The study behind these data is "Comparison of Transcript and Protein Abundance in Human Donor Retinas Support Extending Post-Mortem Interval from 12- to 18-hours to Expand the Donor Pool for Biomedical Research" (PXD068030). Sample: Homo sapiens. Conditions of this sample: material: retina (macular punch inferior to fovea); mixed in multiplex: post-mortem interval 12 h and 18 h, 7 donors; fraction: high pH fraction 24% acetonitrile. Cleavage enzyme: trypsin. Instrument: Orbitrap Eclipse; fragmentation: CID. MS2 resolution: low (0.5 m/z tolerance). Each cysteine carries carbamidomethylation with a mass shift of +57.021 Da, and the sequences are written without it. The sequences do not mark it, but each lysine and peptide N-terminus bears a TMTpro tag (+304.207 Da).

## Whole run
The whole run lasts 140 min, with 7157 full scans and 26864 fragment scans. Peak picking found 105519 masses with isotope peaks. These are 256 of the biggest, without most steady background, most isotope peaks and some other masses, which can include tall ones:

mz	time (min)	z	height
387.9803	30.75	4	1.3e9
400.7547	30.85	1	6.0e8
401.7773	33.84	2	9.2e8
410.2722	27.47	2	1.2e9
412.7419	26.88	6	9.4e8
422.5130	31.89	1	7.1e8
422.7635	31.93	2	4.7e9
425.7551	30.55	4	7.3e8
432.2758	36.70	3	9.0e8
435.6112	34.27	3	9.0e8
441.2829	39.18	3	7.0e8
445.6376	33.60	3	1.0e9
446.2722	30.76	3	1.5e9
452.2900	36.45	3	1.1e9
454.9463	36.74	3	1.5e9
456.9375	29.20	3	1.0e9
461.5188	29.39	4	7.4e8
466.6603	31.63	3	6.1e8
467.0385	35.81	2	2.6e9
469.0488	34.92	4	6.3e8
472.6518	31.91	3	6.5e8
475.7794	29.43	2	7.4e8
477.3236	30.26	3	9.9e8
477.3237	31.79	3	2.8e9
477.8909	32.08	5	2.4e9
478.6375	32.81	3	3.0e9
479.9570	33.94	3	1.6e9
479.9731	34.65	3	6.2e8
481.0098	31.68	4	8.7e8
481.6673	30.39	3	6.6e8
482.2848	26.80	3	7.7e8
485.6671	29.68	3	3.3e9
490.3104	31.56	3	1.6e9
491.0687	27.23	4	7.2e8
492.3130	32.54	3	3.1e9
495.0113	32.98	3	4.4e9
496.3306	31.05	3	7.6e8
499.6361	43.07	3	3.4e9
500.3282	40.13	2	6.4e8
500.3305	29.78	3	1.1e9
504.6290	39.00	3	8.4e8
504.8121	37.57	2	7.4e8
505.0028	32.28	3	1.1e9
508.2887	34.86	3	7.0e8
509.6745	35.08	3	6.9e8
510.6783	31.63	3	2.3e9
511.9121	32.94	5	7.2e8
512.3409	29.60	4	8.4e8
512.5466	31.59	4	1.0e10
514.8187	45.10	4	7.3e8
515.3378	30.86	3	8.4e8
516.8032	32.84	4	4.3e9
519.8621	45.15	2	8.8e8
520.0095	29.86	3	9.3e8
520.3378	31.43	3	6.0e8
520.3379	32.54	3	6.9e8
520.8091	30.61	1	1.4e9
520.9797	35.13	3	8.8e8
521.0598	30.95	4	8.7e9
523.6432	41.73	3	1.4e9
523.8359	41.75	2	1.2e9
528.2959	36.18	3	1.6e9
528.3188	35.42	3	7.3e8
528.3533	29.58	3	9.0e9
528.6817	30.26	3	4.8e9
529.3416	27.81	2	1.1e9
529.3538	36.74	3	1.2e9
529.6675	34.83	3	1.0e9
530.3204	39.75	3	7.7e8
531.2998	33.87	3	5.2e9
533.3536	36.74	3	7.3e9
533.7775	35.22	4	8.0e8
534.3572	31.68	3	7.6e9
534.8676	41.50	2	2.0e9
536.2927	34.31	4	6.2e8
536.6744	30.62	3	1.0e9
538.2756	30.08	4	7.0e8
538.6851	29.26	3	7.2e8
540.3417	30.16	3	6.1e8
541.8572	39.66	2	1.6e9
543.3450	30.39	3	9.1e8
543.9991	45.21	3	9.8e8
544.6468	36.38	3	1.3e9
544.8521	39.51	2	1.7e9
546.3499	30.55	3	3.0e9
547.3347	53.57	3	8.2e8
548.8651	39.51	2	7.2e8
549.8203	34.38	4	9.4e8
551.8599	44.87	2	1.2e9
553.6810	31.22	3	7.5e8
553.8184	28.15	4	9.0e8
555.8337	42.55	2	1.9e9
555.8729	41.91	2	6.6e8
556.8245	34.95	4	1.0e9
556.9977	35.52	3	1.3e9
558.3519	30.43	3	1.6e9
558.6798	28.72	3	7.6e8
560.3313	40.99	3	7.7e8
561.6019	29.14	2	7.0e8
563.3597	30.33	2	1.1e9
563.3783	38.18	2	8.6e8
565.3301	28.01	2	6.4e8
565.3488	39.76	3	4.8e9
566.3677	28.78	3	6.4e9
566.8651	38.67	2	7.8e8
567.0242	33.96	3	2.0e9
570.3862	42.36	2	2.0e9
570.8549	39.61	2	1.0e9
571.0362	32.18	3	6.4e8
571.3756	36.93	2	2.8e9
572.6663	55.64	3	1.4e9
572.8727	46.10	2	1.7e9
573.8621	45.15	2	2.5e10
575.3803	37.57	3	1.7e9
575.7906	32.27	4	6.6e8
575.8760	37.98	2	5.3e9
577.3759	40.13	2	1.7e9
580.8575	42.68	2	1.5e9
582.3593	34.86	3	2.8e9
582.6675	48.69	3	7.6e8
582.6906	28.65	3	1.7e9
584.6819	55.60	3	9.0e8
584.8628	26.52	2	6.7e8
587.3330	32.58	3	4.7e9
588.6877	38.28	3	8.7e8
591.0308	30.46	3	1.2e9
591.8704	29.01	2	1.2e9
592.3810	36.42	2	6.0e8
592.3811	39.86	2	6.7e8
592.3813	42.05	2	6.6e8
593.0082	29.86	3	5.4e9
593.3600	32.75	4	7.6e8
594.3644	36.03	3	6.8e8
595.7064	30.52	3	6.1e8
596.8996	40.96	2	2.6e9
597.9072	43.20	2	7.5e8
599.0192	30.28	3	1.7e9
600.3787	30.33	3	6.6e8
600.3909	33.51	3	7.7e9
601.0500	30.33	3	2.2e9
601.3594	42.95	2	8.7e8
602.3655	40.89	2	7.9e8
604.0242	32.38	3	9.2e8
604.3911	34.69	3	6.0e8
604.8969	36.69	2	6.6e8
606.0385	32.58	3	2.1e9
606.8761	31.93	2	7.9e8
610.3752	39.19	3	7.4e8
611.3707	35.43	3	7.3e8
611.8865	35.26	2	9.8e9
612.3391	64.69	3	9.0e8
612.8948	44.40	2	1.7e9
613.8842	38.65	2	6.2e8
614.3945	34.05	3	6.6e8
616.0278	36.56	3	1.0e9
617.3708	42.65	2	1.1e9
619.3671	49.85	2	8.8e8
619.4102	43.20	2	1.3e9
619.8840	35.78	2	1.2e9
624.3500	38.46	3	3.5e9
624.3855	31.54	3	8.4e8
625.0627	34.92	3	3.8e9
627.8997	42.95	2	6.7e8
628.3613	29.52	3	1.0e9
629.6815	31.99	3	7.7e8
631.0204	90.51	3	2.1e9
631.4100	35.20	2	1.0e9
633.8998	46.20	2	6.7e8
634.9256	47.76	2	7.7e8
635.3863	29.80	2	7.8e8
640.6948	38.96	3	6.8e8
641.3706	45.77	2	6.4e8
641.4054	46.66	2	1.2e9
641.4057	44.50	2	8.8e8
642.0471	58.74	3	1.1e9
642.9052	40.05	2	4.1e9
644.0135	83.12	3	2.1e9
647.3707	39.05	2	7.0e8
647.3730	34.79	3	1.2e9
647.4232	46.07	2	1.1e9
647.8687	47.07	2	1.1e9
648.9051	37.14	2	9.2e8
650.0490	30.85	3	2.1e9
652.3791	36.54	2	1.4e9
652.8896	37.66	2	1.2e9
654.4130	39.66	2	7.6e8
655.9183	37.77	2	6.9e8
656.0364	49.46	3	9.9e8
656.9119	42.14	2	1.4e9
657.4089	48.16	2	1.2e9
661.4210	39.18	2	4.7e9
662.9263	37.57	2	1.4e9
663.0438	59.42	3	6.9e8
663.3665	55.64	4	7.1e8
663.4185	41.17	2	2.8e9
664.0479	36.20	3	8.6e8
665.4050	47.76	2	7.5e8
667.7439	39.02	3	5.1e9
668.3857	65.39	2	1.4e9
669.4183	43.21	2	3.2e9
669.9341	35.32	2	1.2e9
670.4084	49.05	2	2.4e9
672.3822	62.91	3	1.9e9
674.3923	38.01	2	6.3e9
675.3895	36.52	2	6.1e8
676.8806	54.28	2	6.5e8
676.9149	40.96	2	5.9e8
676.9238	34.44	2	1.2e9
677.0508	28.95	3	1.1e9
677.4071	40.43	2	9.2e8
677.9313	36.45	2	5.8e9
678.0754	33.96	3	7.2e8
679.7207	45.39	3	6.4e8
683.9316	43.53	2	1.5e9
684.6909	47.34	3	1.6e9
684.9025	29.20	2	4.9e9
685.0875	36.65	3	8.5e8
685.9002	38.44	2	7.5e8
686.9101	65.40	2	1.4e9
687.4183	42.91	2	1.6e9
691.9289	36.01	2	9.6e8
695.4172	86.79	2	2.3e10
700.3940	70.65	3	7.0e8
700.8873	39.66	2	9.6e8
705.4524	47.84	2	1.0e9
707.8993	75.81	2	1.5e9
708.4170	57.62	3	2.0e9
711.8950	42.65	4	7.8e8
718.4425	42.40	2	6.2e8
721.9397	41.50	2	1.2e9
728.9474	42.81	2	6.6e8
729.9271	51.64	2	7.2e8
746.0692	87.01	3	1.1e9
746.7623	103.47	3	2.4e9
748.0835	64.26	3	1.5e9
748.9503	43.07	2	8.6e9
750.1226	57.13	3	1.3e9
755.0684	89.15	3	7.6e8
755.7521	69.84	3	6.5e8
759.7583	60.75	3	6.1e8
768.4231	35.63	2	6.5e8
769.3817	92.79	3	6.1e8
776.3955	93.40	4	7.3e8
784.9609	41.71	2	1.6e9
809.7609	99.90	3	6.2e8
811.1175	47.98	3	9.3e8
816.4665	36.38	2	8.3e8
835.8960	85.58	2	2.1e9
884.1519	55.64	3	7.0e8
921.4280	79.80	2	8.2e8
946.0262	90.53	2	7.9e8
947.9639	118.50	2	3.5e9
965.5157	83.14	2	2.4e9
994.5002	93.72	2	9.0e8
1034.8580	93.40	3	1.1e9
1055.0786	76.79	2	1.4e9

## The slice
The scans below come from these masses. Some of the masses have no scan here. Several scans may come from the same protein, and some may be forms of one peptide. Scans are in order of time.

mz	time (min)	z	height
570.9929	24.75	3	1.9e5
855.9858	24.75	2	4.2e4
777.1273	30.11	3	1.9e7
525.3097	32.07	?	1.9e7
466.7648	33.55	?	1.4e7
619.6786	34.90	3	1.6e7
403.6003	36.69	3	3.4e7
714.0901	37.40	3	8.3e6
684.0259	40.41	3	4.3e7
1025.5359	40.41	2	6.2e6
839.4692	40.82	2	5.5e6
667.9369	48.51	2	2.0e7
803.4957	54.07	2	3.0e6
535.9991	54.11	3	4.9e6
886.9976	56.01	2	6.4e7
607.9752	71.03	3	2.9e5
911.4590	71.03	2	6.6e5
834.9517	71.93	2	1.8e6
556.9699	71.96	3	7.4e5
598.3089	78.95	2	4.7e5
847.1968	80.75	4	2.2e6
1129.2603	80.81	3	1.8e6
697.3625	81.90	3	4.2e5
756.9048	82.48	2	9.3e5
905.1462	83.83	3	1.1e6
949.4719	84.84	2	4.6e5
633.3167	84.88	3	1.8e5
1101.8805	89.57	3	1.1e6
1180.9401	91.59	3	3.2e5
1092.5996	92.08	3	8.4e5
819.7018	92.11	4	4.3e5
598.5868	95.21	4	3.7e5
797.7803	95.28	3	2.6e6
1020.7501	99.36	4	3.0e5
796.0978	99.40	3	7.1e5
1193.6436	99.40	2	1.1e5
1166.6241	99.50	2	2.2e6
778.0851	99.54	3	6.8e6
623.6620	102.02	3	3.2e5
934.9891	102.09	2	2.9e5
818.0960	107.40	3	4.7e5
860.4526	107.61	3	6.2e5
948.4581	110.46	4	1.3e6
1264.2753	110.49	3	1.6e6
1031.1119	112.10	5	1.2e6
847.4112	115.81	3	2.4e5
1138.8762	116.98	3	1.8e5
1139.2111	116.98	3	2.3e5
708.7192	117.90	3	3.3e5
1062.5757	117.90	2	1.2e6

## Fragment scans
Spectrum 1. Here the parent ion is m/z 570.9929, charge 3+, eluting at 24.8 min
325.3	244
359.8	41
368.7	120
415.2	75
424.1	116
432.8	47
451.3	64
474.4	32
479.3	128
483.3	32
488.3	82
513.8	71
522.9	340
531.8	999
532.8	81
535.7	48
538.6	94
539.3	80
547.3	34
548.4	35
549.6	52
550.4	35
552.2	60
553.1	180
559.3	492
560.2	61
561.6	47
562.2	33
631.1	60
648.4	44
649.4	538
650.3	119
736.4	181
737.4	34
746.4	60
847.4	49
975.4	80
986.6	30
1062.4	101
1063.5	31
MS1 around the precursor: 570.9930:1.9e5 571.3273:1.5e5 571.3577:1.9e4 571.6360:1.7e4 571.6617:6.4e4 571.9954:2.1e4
Peaks accounted for: y_1 +K at 451.3; y_2 +T at 552.2; y_3 +P at 649.4; y_3^2 at 325.3; y_4 +S at 736.4; y_4^2 at 368.7; y_5^2 +Q at 432.8; y_6^2 +T at 483.3; y_7^2 +Q at 547.3; b_5 at 746.4; b_6 +T at 847.4; b_7 +Q at 975.4; b_7^2 at 488.3; b_8 +S at 1062.4; b_8^2 at 531.8; y_6-H2O^2 at 474.4; b_6-H2O^2 at 415.2; b_7-H2O^2 at 479.3; b_8-H2O^2 at 522.9; y_3+i at 650.3; y_4+i at 737.4; b_8+i at 1063.5
Rank 1: AQGGQTQSPTK 0.99

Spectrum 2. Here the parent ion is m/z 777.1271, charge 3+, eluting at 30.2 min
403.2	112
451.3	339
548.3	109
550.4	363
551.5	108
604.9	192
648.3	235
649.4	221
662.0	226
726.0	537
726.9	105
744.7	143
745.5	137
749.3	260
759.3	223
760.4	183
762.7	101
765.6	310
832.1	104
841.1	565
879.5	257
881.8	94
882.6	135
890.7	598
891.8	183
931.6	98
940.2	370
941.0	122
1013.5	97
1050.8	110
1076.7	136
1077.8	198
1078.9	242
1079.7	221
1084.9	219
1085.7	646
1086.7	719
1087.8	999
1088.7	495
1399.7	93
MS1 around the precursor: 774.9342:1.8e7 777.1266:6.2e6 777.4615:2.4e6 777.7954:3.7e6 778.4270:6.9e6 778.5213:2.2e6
Peaks accounted for: y_1 +K at 451.3; y_2 +V at 550.4; y_5 +TEV at 879.5; b_4^2 at 548.3; b_5^2 +N at 604.9; b_6^2 +N at 662.0; b_7^2 +Q at 726.0; b_9^2 +TE at 841.1; b_10^2 +V at 890.7; b_11^2 +V at 940.2; b_4-H2O at 1076.7; b_9-H2O^2 at 832.1; b_10-H2O^2 at 881.8; y_2+i at 551.5
Rank 1: KQQTNNQTEVVK 0.99

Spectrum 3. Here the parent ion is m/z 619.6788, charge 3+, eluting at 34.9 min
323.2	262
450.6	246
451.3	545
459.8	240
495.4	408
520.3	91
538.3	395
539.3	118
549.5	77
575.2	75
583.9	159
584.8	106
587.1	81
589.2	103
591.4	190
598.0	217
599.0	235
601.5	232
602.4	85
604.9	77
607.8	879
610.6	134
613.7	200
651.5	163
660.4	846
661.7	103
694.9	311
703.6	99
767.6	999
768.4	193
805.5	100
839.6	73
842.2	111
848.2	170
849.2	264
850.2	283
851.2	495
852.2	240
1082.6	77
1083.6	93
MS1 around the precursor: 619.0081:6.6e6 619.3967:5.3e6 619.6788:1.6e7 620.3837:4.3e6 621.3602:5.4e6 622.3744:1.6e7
Peaks accounted for: y_2 +SK at 538.3; b_5 at 805.5; b_6^2 +L at 459.8; b_7^2 +A at 495.4; b_10^2 +DQS at 660.4; y_2-H2O at 520.3; b_9-H2O^2 at 607.8; b_10-H2O^2 at 651.5; b_11-H2O^2 at 694.9; y_1 or a_2 at 451.3; parent-H2O^3 at 613.7; y_2+i at 539.3
Rank 1: SSPQTLADQSSK 0.85; alternatively something else 0.15

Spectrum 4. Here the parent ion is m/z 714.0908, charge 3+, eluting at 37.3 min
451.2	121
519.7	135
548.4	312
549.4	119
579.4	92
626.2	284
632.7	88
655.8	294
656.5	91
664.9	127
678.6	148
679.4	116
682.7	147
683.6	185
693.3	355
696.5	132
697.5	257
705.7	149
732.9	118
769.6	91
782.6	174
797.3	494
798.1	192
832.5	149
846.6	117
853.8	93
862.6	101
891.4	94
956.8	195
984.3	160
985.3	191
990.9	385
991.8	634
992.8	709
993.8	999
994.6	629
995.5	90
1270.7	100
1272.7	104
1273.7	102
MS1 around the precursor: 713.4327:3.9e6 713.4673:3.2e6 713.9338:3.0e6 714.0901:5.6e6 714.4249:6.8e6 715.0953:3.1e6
Peaks accounted for: y_1 +K at 451.2; y_2 +P at 548.4; y_6^2 at 626.2; y_7^2 +D at 683.6; b_9^2 at 797.3; y_2+i at 549.4
Rank 1: IQNN[Deamidated]DNVGKPK 0.50; alternatively IQNNDN[Deamidated]VGKPK 0.25; alternatively IQN[Deamidated]NDNVGKPK 0.20
The doubt is over which residue is modified.

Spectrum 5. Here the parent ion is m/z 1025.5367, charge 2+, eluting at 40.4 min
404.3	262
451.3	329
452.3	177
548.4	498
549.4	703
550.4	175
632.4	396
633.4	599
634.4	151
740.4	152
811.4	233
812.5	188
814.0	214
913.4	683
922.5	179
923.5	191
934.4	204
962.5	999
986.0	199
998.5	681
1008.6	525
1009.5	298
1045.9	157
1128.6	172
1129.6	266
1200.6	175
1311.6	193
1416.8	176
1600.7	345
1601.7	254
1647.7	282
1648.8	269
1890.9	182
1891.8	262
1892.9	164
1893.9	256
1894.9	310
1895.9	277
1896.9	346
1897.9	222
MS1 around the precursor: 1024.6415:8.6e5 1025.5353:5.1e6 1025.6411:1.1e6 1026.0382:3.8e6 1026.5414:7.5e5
Peaks accounted for: y_1 +K at 451.3; y_4 +SSD at 740.4; y_5 +A at 811.4; y_8 +STE at 1128.6; b_1 +V at 404.3; b_6 at 922.5; y_2-H2O at 548.4; y_2-NH3 at 549.4; y_6-NH3 at 923.5; y_2-NH3+i at 550.4
Rank 1: VTMSQASTEASSDK 0.90

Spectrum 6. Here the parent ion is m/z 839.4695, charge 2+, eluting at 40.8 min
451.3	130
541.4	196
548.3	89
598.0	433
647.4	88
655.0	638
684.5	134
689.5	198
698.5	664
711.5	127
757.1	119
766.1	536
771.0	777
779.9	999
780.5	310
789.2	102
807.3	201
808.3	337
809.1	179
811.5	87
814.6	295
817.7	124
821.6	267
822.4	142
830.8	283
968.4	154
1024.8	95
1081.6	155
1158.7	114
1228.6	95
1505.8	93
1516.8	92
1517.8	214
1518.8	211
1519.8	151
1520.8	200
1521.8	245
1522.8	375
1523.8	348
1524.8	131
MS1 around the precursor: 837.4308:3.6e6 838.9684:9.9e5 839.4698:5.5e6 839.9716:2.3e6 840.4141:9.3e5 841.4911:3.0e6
Peaks accounted for: y_1 +K at 451.3; parent-H2O^2 at 830.8
Rank 1: SESTSFQGVK 0.30; alternatively something else 0.70

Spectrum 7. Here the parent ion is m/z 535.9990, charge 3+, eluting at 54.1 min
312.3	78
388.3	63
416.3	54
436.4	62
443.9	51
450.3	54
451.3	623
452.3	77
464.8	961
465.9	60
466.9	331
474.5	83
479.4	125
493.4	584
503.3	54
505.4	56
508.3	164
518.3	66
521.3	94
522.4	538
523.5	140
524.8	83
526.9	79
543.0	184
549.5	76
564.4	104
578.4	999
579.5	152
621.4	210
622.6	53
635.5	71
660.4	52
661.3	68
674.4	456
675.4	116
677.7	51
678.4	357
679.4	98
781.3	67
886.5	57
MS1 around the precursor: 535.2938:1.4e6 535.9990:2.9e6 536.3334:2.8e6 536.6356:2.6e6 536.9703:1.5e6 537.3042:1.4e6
Peaks accounted for: y_1 +K at 451.3; y_2 +A at 522.4; y_3 +V at 621.4; y_6^2 +PDV at 466.9; b_4 at 674.4; b_6 +PD at 886.5; b_6^2 at 443.9; b_7^2 +V at 493.4; b_8^2 +V at 543.0; b_9^2 +A at 578.4; y_2-NH3 at 505.4; y_1+i at 452.3; y_3+i at 622.6; b_4+i at 675.4
Rank 1: GQALPDVVAK 0.99

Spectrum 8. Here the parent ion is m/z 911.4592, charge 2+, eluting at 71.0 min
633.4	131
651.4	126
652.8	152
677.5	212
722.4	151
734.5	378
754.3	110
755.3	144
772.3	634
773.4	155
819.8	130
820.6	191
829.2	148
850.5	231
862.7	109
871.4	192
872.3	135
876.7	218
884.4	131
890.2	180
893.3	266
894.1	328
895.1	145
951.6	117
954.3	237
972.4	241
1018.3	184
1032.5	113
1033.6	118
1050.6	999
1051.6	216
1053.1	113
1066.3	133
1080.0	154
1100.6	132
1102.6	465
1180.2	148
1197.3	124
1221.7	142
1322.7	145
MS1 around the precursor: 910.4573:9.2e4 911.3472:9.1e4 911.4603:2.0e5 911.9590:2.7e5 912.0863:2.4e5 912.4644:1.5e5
Peaks accounted for: y_7 at 772.3; y_8 +V at 871.4; y_9 +T at 972.4; y_10 +Q at 1100.6; b_3 +QFA at 651.4; b_4 +A at 722.4; b_5 +Q at 850.5; b_6 +T at 951.6; b_7 +V at 1050.6; b_9 +GN at 1221.7; b_10 +T at 1322.7; y_7-H2O at 754.3; y_7-NH3 at 755.3; b_3-H2O at 633.4; b_7-NH3 at 1033.6; y_7+i at 773.4; y_8+i at 872.3; b_7+i at 1051.6
Rank 1: QFAAQTVGNTYGNF 0.99

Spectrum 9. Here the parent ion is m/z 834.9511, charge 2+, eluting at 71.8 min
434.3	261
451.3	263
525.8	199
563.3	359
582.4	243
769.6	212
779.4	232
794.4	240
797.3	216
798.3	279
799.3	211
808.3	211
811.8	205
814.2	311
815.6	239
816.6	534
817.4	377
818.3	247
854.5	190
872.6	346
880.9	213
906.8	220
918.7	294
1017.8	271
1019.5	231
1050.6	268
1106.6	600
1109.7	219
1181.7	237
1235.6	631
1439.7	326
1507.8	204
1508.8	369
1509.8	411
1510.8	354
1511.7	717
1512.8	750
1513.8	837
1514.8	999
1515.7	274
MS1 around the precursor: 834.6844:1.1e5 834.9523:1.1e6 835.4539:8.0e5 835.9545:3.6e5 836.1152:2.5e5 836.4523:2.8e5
Peaks accounted for: y_7 at 815.6; y_8 +G at 872.6; y_9 +F at 1019.5; y_10 +S at 1106.6; y_11 +E at 1235.6; b_1 +E at 434.3; b_2 +E at 563.3; b_4 +SF at 797.3; b_7 +GPV at 1050.6; b_8 +M at 1181.7; b_4-H2O at 779.4; a_4 at 769.6; b_5 or y_8-H2O at 854.5
Rank 1: EESFGPVMIISR 0.99

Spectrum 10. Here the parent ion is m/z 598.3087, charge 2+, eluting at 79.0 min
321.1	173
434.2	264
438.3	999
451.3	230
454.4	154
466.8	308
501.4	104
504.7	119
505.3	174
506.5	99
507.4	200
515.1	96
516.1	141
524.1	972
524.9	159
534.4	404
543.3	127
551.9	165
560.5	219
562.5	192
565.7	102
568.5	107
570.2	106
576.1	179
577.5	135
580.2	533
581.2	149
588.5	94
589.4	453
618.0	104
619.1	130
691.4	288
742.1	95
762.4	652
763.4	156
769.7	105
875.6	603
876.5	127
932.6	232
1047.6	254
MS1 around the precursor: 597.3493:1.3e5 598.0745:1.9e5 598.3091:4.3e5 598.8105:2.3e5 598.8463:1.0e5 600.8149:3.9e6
Peaks accounted for: y_3 +GNM at 321.1; y_5 +AL at 505.3; y_7 +WA at 762.4; b_3 +EWA at 691.4; b_5 +AL at 875.6; b_6 +G at 932.6; y_4 or b_1 at 434.2; parent-H2O^2 at 589.4; y_7+i at 763.4; b_5+i at 876.5
Rank 1: EWAALGNM 0.99

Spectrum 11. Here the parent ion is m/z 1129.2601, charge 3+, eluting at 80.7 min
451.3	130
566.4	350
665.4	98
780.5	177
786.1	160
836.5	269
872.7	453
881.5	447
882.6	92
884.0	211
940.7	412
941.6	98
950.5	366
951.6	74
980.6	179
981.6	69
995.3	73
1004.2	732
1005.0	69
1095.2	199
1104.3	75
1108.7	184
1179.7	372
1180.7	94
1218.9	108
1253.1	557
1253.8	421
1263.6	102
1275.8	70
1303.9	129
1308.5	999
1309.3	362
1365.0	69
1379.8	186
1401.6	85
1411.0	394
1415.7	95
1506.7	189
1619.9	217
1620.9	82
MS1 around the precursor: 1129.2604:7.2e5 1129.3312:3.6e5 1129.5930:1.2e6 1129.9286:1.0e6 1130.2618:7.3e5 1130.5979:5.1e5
Peaks accounted for: y_1 +K at 451.3; y_2 +D at 566.4; y_3 +V at 665.4; y_4 +D at 780.5; y_5 +T at 881.5; y_6 +V at 980.6; y_7 +Q at 1108.7; y_8 +A at 1179.7; y_10 +SL at 1379.8; y_13^2 +CQV at 884.0; y_14^2 +I at 940.7; y_20^2 at 1218.9; b_5 at 836.5; b_6 +N at 950.5; b_9 +PTD at 1263.6; b_12 +GSV at 1506.7; b_13 +I at 1619.9; b_16^2 +CQV at 1004.2; b_18^2 +SL at 1104.3; b_21^2 +AQV at 1253.1; b_22^2 +T at 1303.9; b_24^2 +DV at 1411.0; b_16-H2O^2 at 995.3; b_18-H2O^2 at 1095.2; y_5+i at 882.6; b_6+i at 951.6; y_6+i at 981.6; y_8+i at 1180.7; b_13+i at 1620.9
Rank 1: TSETINPTDGSVICQVSLAQVTDVDK 0.99

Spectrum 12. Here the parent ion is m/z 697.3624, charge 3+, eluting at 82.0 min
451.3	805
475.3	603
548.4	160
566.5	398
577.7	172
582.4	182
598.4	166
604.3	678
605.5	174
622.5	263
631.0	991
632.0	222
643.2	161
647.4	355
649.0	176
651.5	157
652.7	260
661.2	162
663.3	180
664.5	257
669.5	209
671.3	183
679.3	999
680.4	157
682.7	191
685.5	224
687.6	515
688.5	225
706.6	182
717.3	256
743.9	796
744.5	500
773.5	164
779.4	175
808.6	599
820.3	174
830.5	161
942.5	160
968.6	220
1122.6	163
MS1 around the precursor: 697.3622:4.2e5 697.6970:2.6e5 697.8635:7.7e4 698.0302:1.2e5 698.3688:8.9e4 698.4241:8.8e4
Peaks accounted for: y_4 at 475.3; y_5 +E at 604.3; y_6 +L at 717.3; y_7 +L at 830.5; y_9 +YE at 1122.6; b_6 at 968.6; b_7^2 +Y at 566.5; b_8^2 +E at 631.0; b_9^2 +L at 687.6; b_10^2 +L at 743.9; b_11^2 +E at 808.6; y_5+i at 605.5
Rank 1: VYSNSIYELLEN[Deamidated]GQR 0.80; alternatively VYSNSIYELLENGQ[Deamidated]R 0.05; alternatively something else 0.15
The doubt is over which residue is modified.

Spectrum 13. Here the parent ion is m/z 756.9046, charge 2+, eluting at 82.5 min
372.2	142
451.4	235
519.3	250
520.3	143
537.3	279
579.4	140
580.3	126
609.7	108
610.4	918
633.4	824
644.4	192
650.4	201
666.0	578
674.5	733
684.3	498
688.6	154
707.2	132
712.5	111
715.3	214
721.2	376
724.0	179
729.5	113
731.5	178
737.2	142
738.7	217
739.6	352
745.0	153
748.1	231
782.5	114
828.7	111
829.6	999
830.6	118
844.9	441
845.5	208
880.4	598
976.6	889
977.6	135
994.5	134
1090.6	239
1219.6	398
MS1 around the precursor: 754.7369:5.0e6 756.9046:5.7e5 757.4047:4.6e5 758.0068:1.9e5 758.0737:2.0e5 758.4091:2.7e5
Peaks accounted for: y_4 at 537.3; y_5 +F at 684.3; y_7 +PV at 880.4; y_8 +N at 994.5; b_3 +TLN at 633.4; b_5 +PV at 829.6; b_6 +F at 976.6; b_7 +N at 1090.6; b_8 +E at 1219.6; b_4-H2O at 712.5; b_2 or y_4-H2O at 519.3; parent-H2O^2 at 748.1; b_5+i at 830.6; b_6+i at 977.6
Rank 1: TLNPVFNEQF 0.99

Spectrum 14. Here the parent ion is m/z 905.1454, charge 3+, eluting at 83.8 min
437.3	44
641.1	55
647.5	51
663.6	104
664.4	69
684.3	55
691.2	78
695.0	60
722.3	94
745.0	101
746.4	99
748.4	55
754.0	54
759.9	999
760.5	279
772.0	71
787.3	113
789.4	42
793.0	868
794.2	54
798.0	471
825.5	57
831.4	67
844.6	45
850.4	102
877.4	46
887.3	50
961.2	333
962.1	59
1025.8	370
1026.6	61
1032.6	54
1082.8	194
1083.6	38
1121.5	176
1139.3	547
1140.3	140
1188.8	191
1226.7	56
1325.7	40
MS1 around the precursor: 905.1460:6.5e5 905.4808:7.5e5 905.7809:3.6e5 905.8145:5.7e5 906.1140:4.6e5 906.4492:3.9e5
Peaks accounted for: y_4 at 437.3; y_9^2 at 695.0; b_3 +TQI at 647.5; b_4 +V at 746.4; b_8 at 1226.7; b_9 +V at 1325.7; b_9^2 at 663.6; b_10^2 +Y at 745.0; b_11^2 +K at 961.2; b_12^2 +E at 1025.8; b_13^2 +N at 1082.8; b_14^2 +L at 1139.3; b_15^2 +V at 1188.8; y_12-H2O^2 at 850.4; y_11-H2O^2 or y_7 at 793.0
Rank 1: TQIVYSDDVYKENLVDGF 0.99

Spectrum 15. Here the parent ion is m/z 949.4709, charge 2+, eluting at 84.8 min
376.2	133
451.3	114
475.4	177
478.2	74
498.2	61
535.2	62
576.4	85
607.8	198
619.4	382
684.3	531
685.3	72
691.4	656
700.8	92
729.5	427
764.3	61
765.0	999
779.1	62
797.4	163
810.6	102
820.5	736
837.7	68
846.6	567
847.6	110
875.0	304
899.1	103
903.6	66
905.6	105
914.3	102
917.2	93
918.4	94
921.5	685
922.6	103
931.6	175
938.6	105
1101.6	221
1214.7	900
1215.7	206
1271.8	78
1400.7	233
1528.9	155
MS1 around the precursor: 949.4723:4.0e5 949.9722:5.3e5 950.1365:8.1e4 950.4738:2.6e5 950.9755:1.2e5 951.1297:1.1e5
Peaks accounted for: y_5 at 498.2; y_7 +GE at 684.3; y_8 +I at 797.4; b_4 at 810.6; b_5 +Q at 938.6; b_6 +Y at 1101.6; b_7 +I at 1214.7; b_8 +G at 1271.8; b_9 +E at 1400.7; b_11 +GA at 1528.9; b_5-NH3 at 921.5; y_7+i at 685.3; b_5-NH3+i at 922.6; b_7+i at 1215.7
Rank 1: YTQLQYIGEGAYGM 0.99

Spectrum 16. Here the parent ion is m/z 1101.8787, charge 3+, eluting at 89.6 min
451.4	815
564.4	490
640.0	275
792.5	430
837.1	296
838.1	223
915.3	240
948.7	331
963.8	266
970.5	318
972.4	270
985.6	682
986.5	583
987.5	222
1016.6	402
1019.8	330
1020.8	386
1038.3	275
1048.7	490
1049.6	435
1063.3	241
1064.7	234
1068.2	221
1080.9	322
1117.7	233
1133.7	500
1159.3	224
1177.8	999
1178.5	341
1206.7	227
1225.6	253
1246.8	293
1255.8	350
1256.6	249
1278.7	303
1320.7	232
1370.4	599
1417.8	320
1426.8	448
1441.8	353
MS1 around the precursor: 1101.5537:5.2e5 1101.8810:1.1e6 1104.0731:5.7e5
Peaks accounted for: y_1 +K at 451.4; y_6 at 986.5; y_7 +F at 1133.7; y_8 +L at 1246.8; b_9 at 1278.7; b_9^2 at 640.0; b_10 +Y at 1441.8; b_16-H2O^2 at 1020.8; y_6+i at 987.5
Rank 1: AVEFQEAQAYADDN[Deamidated]SLLFM[Oxidation]ETSAK 0.70; alternatively AVEFQEAQAYADDNSLLFM[Oxidation]ETSAK picked at isotope +1 0.15; alternatively something else 0.15

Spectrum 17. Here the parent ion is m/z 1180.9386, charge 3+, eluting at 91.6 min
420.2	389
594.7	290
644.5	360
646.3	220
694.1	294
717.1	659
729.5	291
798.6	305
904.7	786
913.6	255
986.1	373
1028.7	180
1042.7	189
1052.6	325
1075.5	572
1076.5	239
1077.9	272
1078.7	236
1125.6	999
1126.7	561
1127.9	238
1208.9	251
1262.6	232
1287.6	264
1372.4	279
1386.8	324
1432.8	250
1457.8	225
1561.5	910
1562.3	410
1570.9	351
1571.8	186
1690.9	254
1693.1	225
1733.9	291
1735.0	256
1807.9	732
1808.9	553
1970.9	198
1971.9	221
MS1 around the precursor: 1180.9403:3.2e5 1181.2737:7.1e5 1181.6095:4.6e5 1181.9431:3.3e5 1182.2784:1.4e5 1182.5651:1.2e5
Peaks accounted for: y_4 at 798.6; y_5 +D at 913.6; y_6 +D at 1028.7; y_7 +P at 1125.6; y_8 +H at 1262.6; y_10 +GI at 1432.8; y_10^2 at 717.1; y_13 +PYD at 1807.9; y_13^2 at 904.7; y_14 +Y at 1970.9; y_14^2 at 986.1; y_15^2 +L at 1042.7; y_16^2 +A at 1077.9; y_25^2 at 1561.5; b_1 +D at 420.2; b_3 +PE at 646.3; b_7 at 1075.5; b_9 +IV at 1287.6; b_9^2 at 644.5; b_10 +V at 1386.8; b_10^2 at 694.1; b_11 +A at 1457.8; b_11^2 at 729.5; b_12 +L at 1570.9; b_13 +Y at 1733.9; b_19^2 at 1208.9; b_22^2 +PDD at 1372.4; b_7+i at 1076.5; y_7+i at 1126.7; b_12+i at 1571.8; b_13+i at 1735.0; y_13+i at 1808.9; y_14+i at 1971.9
Rank 1: DPEEQGDIVVALYPYDGIHPDDLSFK 0.99

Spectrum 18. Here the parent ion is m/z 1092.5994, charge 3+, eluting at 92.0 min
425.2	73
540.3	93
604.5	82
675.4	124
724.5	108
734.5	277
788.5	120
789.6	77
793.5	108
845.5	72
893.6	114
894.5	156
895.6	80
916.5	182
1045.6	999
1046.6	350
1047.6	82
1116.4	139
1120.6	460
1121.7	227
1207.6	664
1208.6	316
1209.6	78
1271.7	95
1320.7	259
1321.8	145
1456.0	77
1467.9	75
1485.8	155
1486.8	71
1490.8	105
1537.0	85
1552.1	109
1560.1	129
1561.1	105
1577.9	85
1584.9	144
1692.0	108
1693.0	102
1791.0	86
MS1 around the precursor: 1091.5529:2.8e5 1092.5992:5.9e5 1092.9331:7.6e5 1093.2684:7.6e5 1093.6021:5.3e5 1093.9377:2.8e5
Peaks accounted for: y_3 +HIR at 425.2; y_4 +D at 540.3; y_6 +AI at 724.5; y_8 +GL at 894.5; y_10 +PE at 1120.6; y_11 +S at 1207.6; y_11^2 at 604.5; y_12 +I at 1320.7; y_14 +GL at 1490.8; y_15 +S at 1577.9; y_16 +N at 1692.0; y_17 +V at 1791.0; y_21^2 at 1116.4; b_4 at 675.4; b_5 +L at 788.5; b_6 +G at 845.5; b_7 +A at 916.5; b_8 +E at 1045.6; b_10 +PE at 1271.7; b_12 +TI at 1485.8; b_13 +V at 1584.9; b_15^2 +NS at 893.6; b_12-H2O at 1467.9; y_8+i at 895.6; b_8+i at 1046.6; y_10+i at 1121.7; y_11+i at 1208.6; y_12+i at 1321.8; b_12+i at 1486.8; y_16+i at 1693.0
Rank 1: AGLELGAEPETIVNSGLISPEGLAIDHIR 0.99

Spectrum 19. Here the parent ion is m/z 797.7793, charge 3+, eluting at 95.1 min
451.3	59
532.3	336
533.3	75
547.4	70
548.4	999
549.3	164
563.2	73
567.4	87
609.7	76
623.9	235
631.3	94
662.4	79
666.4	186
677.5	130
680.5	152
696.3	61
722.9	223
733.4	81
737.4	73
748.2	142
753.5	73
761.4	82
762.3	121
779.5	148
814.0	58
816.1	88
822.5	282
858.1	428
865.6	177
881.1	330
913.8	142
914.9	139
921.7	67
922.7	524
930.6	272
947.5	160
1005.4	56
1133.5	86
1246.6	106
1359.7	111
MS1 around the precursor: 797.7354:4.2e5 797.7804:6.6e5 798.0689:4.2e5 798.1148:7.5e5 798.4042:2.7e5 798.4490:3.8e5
Peaks accounted for: y_1 +K at 451.3; y_2 +P at 548.4; y_3 +E at 677.5; y_4 +A at 748.2; y_13^2 at 865.6; b_3 +VEE at 662.4; b_6 +DLD at 1005.4; b_7 +Q at 1133.5; b_7^2 at 567.4; b_8 +I at 1246.6; b_8^2 at 623.9; b_9 +L at 1359.7; b_9^2 at 680.5; b_10^2 +N at 737.4; b_12^2 +LG at 822.5; b_13^2 +A at 858.1; b_14^2 +E at 922.7; y_2+i at 549.3
Rank 1: VEEDLDQILNLGAEPK 0.99

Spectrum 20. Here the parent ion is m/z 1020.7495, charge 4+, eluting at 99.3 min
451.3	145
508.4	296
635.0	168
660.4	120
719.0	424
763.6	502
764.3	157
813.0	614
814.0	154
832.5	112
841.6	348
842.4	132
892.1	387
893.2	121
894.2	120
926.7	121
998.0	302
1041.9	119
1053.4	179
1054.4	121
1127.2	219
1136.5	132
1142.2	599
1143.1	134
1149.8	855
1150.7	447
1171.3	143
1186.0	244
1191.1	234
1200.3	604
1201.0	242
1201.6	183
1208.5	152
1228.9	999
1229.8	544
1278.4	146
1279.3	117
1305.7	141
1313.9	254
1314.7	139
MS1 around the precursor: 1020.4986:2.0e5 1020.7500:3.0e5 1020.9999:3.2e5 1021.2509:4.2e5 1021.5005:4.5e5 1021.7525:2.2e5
Peaks accounted for: y_1 +K at 451.3; y_2 +G at 508.4; y_8 at 1142.2; y_18^2 at 1149.8; y_19^2 +T at 1200.3; y_20^2 +G at 1228.9; y_21^2 +V at 1278.4; y_22^2 +A at 1313.9; b_7 at 1053.4; b_14^2 at 841.6; b_17^2 +TPD at 998.0; b_19^2 +YI at 1136.5; y_19-H2O^2 at 1191.1; b_19-H2O^2 at 1127.2; b_7+i at 1054.4; y_8+i at 1143.1
Rank 1: M[Oxidation]NDDGTVQSSVAVGTPDYISPEILQAMEDGMGK 0.90

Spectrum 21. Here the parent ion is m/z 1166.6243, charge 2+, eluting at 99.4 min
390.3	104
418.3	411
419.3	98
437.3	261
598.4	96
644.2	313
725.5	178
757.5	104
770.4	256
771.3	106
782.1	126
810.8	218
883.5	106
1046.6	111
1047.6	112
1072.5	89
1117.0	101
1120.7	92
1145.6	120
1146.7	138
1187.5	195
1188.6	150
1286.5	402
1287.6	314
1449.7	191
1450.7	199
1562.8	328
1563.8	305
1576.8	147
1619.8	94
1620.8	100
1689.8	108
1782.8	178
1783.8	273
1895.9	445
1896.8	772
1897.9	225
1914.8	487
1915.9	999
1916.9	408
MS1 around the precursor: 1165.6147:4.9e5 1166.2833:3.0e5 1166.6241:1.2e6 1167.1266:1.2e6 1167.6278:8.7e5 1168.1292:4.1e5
Peaks accounted for: y_4 at 437.3; y_7 +GYL at 770.4; y_8 +I at 883.5; y_9 +Y at 1046.6; y_10 +V at 1145.6; y_17 at 1914.8; b_1 +I at 418.3; b_3 +PE at 644.2; b_4 +L at 757.5; b_7 +GEE at 1072.5; b_8 +D at 1187.5; b_9 +V at 1286.5; b_10 +Y at 1449.7; b_11 +I at 1562.8; b_12 +G at 1619.8; b_13 +Y at 1782.8; b_14 +L at 1895.9; a_1 at 390.3; b_1+i at 419.3; y_7+i at 771.3; b_8+i at 1188.6; b_9+i at 1287.6; b_10+i at 1450.7; b_11+i at 1563.8; b_12+i at 1620.8
Rank 1: IPELGEEDVYIGYLPLAH 0.99

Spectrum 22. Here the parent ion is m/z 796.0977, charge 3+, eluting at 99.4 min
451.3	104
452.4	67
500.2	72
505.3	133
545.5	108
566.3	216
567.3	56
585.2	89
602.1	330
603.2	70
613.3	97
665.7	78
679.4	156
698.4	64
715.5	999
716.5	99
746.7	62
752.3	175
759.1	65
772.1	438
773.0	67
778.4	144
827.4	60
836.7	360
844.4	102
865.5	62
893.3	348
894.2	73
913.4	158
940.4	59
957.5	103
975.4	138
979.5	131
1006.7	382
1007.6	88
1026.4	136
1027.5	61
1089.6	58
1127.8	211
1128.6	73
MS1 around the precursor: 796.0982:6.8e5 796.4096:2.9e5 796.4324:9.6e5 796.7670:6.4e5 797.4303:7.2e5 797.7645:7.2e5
Peaks accounted for: y_7 at 844.4; y_8 +I at 957.5; b_2 +SI at 505.3; b_8 at 1089.6; b_8^2 at 545.5; b_12^2 at 772.1; b_13^2 +E at 836.7; b_14^2 +L at 893.3; b_16^2 +NL at 1006.7; b_18^2 +NQ at 1127.8; y_5-NH3 at 585.2; y_6-NH3 at 698.4; y_8-NH3 at 940.4; y_5 or b_9^2 at 602.1; b_11^2 or y_6 at 715.5
Rank 1: SIPDSVGELQVIELNLNQN 0.90

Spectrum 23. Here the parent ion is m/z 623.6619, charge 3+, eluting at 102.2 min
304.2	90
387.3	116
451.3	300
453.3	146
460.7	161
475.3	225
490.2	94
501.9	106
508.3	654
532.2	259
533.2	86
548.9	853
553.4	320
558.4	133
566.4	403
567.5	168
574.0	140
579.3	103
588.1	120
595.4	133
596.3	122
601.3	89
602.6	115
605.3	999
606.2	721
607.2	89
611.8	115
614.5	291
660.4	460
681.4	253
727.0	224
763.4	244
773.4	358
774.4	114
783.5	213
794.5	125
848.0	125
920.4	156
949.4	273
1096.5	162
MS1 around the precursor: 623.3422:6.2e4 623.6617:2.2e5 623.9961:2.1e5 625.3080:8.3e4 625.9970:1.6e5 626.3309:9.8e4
Peaks accounted for: y_2 +ER at 304.2; y_4 +DL at 532.2; y_5 +Q at 660.4; y_6 +L at 773.4; y_6^2 at 387.3; y_7 +F at 920.4; y_7^2 at 460.7; b_4 at 763.4; b_5 +W at 949.4; b_6 +F at 1096.5; b_6^2 at 548.9; b_7^2 +L at 605.3; b_9^2 +QD at 727.0; b_10^2 +L at 783.5; b_11^2 +E at 848.0; y_4+i at 533.2; y_6+i at 774.4
Rank 1: TELDWFLQDLER 0.99

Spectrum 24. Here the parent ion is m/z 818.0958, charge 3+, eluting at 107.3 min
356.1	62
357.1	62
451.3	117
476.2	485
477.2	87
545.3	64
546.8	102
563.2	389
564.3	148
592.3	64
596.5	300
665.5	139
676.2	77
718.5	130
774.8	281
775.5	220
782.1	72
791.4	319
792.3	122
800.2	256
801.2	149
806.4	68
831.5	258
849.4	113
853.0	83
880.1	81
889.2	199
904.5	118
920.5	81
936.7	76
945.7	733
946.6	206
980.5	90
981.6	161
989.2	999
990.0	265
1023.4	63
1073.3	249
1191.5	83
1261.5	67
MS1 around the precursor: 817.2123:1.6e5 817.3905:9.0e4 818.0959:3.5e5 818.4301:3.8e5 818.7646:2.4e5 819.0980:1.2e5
Peaks accounted for: y_4 at 476.2; y_5 +S at 563.2; y_6 +I at 676.2; y_7 +D at 791.4; y_8 +L at 904.5; y_11 +EDL at 1261.5; b_3 +SSL at 592.3; b_6 +SGL at 849.4; b_7 +A at 920.5; b_9^2 +DG at 546.8; b_10 +V at 1191.5; b_10^2 at 596.5; b_13^2 +EDL at 774.8; b_15^2 +LD at 889.2; b_16^2 +I at 945.7; b_17^2 +S at 989.2; y_5-H2O at 545.3; b_15-H2O^2 at 880.1; b_16-H2O^2 at 936.7; b_18-H2O^2 at 1023.4; b_19-H2O^2 at 1073.3; a_2 at 451.3; b_12^2 or b_5-H2O at 718.5; b_14^2 or b_6-H2O at 831.5; b_17-H2O^2 or b_17-NH3^2 at 980.5; y_4+i at 477.2; y_5+i at 564.3; y_7+i at 792.3
Rank 1: SSLSGLADGVEDLLDISSVDR 0.90

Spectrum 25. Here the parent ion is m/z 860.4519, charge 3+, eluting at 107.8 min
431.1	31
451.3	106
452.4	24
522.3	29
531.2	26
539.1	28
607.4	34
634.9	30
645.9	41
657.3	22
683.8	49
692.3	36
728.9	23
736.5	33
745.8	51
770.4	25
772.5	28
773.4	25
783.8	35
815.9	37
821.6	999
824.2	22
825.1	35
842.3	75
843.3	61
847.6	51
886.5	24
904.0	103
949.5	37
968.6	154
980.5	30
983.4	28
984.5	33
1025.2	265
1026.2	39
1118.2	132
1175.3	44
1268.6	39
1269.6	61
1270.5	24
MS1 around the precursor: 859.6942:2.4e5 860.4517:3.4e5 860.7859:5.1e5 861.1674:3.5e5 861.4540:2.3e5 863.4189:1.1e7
Peaks accounted for: y_4 at 531.2; y_7 +LEI at 886.5; b_9 at 1268.6; b_9^2 at 634.9; b_10^2 +D at 692.3; b_13^2 +PNV at 847.6; b_14^2 +L at 904.0; b_16^2 +EI at 1025.2; b_17^2 +W at 1118.2; b_18^2 +N at 1175.3; b_19^3 +L at 821.6; b_15^2 or y_8-NH3 at 968.6
Rank 1: DAAHLVNQDDPNVLEIWNLV 0.90

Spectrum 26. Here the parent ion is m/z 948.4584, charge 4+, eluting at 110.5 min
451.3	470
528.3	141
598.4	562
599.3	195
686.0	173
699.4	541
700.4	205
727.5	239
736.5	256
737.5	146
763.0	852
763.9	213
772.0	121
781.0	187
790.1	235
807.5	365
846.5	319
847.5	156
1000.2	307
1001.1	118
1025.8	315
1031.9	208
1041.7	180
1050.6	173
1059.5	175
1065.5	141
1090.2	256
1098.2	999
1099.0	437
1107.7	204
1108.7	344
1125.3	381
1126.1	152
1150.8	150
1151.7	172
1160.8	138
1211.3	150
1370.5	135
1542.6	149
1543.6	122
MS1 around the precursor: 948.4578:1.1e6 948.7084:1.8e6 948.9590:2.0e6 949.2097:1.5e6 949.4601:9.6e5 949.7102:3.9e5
Peaks accounted for: y_1 +K at 451.3; y_2 +F at 598.4; y_3 +T at 699.4; y_4 +F at 846.5; y_10^2 at 790.1; y_14^2 at 1025.8; y_16^2 +AQ at 1125.3; y_17^2 +A at 1160.8; y_18^2 +T at 1211.3; b_6^2 at 528.3; b_9 +SDL at 1370.5; b_9^2 at 686.0; b_10^2 +T at 736.5; b_11 +A at 1542.6; b_11^2 at 772.0; b_12^2 +A at 807.5; b_15^2 +QQE at 1000.2; b_16^2 +T at 1050.6; b_18^2 +LS at 1150.8; y_17-H2O^2 at 1151.7; b_16-H2O^2 at 1041.7; b_17-H2O^2 at 1098.2; y_2+i at 599.3; y_3+i at 700.4; y_4+i at 847.5; b_11+i at 1543.6
Rank 1: DEYDDLSDLTAAQQETLSDWESQFTFK 0.90

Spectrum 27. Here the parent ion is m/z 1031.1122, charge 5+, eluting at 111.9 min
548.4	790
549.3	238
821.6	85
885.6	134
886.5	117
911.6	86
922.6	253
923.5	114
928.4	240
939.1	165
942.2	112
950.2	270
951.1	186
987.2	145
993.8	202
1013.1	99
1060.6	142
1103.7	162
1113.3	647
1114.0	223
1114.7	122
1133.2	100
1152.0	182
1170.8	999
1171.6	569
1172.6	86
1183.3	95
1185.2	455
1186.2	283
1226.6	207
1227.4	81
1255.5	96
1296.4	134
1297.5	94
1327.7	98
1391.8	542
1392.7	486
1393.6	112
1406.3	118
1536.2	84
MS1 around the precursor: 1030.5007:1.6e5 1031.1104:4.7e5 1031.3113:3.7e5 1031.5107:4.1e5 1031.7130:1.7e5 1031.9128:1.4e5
Peaks accounted for: y_2 +PK at 548.4; y_13^2 at 922.6; y_14^2 +E at 987.2; y_18^2 at 1185.2; y_22^2 at 1406.3; b_7 at 1060.6; b_12^2 at 821.6; b_14^2 +EQ at 950.2; b_16^2 +YY at 1113.3; b_17^2 +D at 1170.8; b_21^2 at 1391.8; y_24-H2O^2 at 1536.2; y_2+i at 549.3
Rank 1: ITVEEALAHPYLEQYYDPTDEPVAEEPFTFAM[Oxidation]ELDDLPK picked at isotope +1 0.80; alternatively ITVEEALAHPYLEQYYDPTDEPVAEEP[Oxidation]FTFAMELDDLPK picked at isotope +1 0.05
The doubt is over which residue is modified.

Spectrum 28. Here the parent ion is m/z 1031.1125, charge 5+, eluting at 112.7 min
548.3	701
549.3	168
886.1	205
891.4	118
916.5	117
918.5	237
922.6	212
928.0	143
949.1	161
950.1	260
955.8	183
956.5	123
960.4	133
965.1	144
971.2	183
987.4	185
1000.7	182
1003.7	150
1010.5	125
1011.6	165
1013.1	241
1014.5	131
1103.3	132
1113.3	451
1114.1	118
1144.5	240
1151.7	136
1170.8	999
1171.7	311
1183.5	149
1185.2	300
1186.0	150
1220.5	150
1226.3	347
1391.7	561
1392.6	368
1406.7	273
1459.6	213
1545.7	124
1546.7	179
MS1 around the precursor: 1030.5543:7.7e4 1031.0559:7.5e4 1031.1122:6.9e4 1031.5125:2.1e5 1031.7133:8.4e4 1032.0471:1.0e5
Peaks accounted for: y_2 +PK at 548.3; y_5 +DDL at 891.4; y_13^2 at 922.6; y_18^2 at 1185.2; y_22^2 at 1406.7; y_24^2 +YD at 1545.7; b_13^2 at 886.1; b_14^2 +Q at 950.1; b_16^2 +YY at 1113.3; b_17^2 +D at 1170.8; b_21^2 at 1391.7; y_6-NH3 or y_14^2 at 987.4; y_2+i at 549.3
Rank 1: ITVEEALAHPYLEQYYDPTDEPVAEEPFTFAM[Oxidation]ELDDLPK picked at isotope +1 0.80; alternatively ITVEEALAHPYLEQYYDPTDEPVAEEP[Oxidation]FTFAMELDDLPK picked at isotope +1 0.05; alternatively something else 0.15
The doubt is over which residue is modified.

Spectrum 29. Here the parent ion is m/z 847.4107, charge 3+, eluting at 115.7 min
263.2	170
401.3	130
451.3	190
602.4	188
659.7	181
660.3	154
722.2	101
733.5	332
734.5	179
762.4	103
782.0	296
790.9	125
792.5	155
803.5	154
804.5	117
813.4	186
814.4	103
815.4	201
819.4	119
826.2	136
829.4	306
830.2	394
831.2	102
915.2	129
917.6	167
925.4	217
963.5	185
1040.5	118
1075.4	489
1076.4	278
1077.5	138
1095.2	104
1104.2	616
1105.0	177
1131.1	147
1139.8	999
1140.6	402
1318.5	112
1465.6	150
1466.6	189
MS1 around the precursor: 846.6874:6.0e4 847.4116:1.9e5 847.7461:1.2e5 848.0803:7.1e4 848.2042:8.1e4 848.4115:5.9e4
Peaks accounted for: y_2 +PF at 263.2; y_7 at 762.4; y_10 +PTD at 1075.4; b_4 at 826.2; b_5 +V at 925.4; b_6 +D at 1040.5; b_7^2 +Y at 602.4; b_8 +D at 1318.5; b_9 +F at 1465.6; b_9^2 at 733.5; b_10^2 +P at 782.0; b_13^2 +TDF at 963.5; b_16^2 +PAI at 1104.2; b_17^2 +A at 1139.8; b_16-H2O^2 at 1095.2; y_10+i at 1076.4
Rank 1: ETQYVDYDFPTDFPAIAPF 0.90

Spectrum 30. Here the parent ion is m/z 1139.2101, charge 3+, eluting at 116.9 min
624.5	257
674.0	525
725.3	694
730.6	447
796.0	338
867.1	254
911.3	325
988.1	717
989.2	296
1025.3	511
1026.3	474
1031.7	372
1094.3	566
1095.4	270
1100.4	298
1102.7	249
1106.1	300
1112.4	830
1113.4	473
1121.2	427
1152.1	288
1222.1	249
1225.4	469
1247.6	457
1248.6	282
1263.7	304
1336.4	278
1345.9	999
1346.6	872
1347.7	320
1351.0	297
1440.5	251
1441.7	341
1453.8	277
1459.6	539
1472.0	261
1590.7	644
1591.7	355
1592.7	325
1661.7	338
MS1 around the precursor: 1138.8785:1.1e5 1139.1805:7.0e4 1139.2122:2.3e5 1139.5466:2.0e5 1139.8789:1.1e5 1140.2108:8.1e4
Peaks accounted for: y_6 at 725.3; y_7 +W at 911.3; y_8 +N at 1025.3; y_9 +S at 1112.4; y_10 +L at 1225.4; y_12 +SQ at 1440.5; b_8 at 1247.6; b_8^2 at 624.5; b_9 +V at 1346.6; b_10 +L at 1459.6; b_11 +M at 1590.7; b_12 +A at 1661.7; b_13^2 +A at 867.1; b_15^2 +NQ at 988.1; b_16^2 +S at 1031.7; b_18^2 +QL at 1152.1; b_21^2 +SNW at 1345.9; b_23^2 +DT at 1453.8; b_10-H2O at 1441.7; y_11-NH3 or b_21-H2O^2 at 1336.4; y_9+i at 1113.4; b_8+i at 1248.6; b_9+i at 1347.7; b_11+i at 1591.7
Rank 1: IEDEIDDIVLMAANQSQLSNWDTCSSR picked at isotope +1 0.90

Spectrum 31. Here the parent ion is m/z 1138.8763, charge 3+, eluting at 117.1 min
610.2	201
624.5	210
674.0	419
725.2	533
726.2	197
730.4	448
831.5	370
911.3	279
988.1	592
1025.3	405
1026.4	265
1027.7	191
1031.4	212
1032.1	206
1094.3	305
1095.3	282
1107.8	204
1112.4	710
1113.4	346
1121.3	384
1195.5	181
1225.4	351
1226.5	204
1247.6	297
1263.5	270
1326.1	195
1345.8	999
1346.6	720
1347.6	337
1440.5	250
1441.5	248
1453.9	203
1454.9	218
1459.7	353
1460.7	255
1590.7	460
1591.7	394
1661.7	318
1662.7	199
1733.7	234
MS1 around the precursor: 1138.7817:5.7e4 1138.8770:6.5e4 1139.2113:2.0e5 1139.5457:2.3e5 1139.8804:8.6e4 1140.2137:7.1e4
Peaks accounted for: y_5 at 610.2; y_6 +D at 725.2; y_7 +W at 911.3; y_8 +N at 1025.3; y_9 +S at 1112.4; y_10 +L at 1225.4; y_12 +SQ at 1440.5; b_8 at 1247.6; b_8^2 at 624.5; b_9 +V at 1346.6; b_10 +L at 1459.7; b_10^2 at 730.4; b_11 +M at 1590.7; b_12 +A at 1661.7; b_12^2 at 831.5; b_15^2 +ANQ at 988.1; b_16^2 +S at 1031.4; b_19^2 +QLS at 1195.5; b_21^2 +NW at 1345.8; b_23^2 +DT at 1453.9; y_9-H2O at 1094.3; y_6+i at 726.2; y_8+i at 1026.4; y_9+i at 1113.4; y_10+i at 1226.5; b_9+i at 1347.6; y_12+i at 1441.5; b_10+i at 1460.7; b_11+i at 1591.7; b_12+i at 1662.7
Rank 1: IEDEIDDIVLMAANQSQLSNWDTCSSR 0.90

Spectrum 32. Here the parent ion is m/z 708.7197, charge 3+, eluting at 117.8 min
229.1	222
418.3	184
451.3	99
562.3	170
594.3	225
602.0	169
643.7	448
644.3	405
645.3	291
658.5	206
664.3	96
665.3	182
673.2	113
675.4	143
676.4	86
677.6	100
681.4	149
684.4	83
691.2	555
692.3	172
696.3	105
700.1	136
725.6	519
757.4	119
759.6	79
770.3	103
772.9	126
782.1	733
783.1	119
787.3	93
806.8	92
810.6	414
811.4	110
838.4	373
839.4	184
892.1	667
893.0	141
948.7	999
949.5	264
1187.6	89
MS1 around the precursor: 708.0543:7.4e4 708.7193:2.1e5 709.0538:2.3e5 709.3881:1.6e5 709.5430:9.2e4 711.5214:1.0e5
Against scan 21, the neutral mass is about 208.10 Da lighter. The peaks in common include that scan's b_1, b_3, b_4 and b_8. Moved by the same mass: that scan's y_4 to 229.1 (y_2 here), y_7 to 562.3 (y_5 here), y_8 to 675.4 (y_6 here), y_9 to 838.4 (y_7 here).
Peaks accounted for: y_2 +PL at 229.1; y_5 +GYL at 562.3; y_6 +I at 675.4; y_7 +Y at 838.4; b_1 +I at 418.3; b_3 +PE at 644.3; b_4 +L at 757.4; b_8 at 1187.6; b_8^2 at 594.3; b_9^2 +V at 643.7; b_10^2 +Y at 725.6; b_11^2 +I at 782.1; b_12^2 +G at 810.6; b_13^2 +Y at 892.1; b_14^2 +L at 948.7; b_11-H2O^2 at 772.9; y_7+i at 839.4
Rank 1: IPELGEEDVYIGYLPL 0.90

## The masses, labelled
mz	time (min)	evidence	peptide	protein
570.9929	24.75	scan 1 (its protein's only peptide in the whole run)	AQGGQTQSPTK	CAP2 (rests on one peptide)
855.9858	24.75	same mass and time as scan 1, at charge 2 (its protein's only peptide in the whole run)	AQGGQTQSPTK	CAP2 (rests on one peptide)
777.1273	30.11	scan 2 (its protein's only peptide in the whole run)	KQQTNNQTEVVK	ZNF326 (rests on one peptide)
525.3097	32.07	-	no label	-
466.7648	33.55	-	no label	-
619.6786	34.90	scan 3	SSPQTLADQSSK	ACSL3
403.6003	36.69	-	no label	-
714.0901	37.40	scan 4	IQNN[Deamidated]DNVGKPK (site uncertain)	SRSF4
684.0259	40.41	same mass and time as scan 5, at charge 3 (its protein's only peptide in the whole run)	VTMSQASTEASSDK	PADI2 (rests on one peptide)
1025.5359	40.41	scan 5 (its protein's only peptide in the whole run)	VTMSQASTEASSDK	PADI2 (rests on one peptide)
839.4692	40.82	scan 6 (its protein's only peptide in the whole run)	SESTSFQGVK (only a guess)	ELFN1, if the peptide is right (rests on one peptide)
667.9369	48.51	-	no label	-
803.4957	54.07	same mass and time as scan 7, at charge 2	GQALPDVVAK	ALDH1L1
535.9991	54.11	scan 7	GQALPDVVAK	ALDH1L1
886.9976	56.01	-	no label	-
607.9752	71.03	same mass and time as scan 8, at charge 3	QFAAQTVGNTYGNF	UBXN4
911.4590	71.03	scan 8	QFAAQTVGNTYGNF	UBXN4
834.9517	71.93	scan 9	EESFGPVMIISR	ALDH1L1
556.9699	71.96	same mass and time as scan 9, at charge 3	EESFGPVMIISR	ALDH1L1
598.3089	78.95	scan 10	EWAALGNM	ACBD3
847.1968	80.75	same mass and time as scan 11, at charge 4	TSETINPTDGSVICQVSLAQVTDVDK	ALDH1L1
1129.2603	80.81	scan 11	TSETINPTDGSVICQVSLAQVTDVDK	ALDH1L1
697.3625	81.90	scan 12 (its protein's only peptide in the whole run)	VYSNSIYELLEN[Deamidated]GQR (site uncertain)	STING1 (rests on one peptide)
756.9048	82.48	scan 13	TLNPVFNEQF	SYT1
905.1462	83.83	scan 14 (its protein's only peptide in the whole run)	TQIVYSDDVYKENLVDGF	NELFE (rests on one peptide)
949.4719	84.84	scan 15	YTQLQYIGEGAYGM	MAPK3
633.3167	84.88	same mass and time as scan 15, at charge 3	YTQLQYIGEGAYGM	MAPK3
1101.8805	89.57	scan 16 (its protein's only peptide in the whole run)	AVEFQEAQAYADDN[Deamidated]SLLFM[Oxidation]ETSAK (modification uncertain)	RAB5C (rests on one peptide)
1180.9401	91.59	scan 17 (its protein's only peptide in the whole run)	DPEEQGDIVVALYPYDGIHPDDLSFK	LYN (rests on one peptide)
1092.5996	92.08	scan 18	AGLELGAEPETIVNSGLISPEGLAIDHIR	NID2
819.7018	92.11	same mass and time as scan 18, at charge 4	AGLELGAEPETIVNSGLISPEGLAIDHIR	NID2
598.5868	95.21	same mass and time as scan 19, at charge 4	VEEDLDQILNLGAEPK	HS1BP3
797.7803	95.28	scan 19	VEEDLDQILNLGAEPK	HS1BP3
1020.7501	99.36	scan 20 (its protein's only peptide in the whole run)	M[Oxidation]NDDGTVQSSVAVGTPDYISPEILQAMEDGMGK	CDC42BPB (rests on one peptide)
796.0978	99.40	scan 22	SIPDSVGELQVIELNLNQN	LRRC57
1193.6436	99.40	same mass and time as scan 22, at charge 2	SIPDSVGELQVIELNLNQN	LRRC57
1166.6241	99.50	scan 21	IPELGEEDVYIGYLPLAH	ACSL3
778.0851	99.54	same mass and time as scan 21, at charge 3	IPELGEEDVYIGYLPLAH	ACSL3
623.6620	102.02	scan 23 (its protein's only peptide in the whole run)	TELDWFLQDLER	TTC3 (rests on one peptide)
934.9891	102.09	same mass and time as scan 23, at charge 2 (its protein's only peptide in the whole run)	TELDWFLQDLER	TTC3 (rests on one peptide)
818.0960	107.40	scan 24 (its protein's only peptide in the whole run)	SSLSGLADGVEDLLDISSVDR	UNC80 (rests on one peptide)
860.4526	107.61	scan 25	DAAHLVNQDDPNVLEIWNLV	AARS1
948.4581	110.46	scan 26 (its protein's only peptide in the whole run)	DEYDDLSDLTAAQQETLSDWESQFTFK	PGRMC1 (rests on one peptide)
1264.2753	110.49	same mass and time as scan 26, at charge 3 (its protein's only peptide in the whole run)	DEYDDLSDLTAAQQETLSDWESQFTFK	PGRMC1 (rests on one peptide)
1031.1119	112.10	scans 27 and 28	ITVEEALAHPYLEQYYDPTDEPVAEEPFTFAM[Oxidation]ELDDLPK picked at isotope +1 (site uncertain)	MAPK3
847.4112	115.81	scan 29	ETQYVDYDFPTDFPAIAPF	NID2
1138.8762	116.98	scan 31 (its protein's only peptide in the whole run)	IEDEIDDIVLMAANQSQLSNWDTCSSR	MAPK4 (rests on one peptide)
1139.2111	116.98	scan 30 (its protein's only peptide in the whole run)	IEDEIDDIVLMAANQSQLSNWDTCSSR picked at isotope +1	MAPK4 (rests on one peptide)
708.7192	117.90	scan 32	IPELGEEDVYIGYLPL	ACSL3
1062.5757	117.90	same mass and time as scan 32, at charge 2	IPELGEEDVYIGYLPL	ACSL3

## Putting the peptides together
- Scans 3, 21 and 32: 3 peptides of Fatty acid CoA ligase Acsl3 (ACSL3, O95573). These scans cover residues 315-332 and 352-363 of its 720 residues.
- Scans 7, 9 and 11: 3 peptides of Cytosolic 10-formyltetrahydrofolate dehydrogenase (ALDH1L1, O75891). These scans cover residues 63-72, 438-463 and 803-814 of its 902 residues.
- Scans 15, 27 and 28: 2 peptides of Mitogen-activated protein kinase 3 (MAPK3, P27361). These scans cover residues 42-55 and 319-357 of its 379 residues.
- Scans 18 and 29: 2 peptides of Nidogen-2 (NID2, Q14112). These scans cover residues 91-109 and 1169-1197 of its 1375 residues.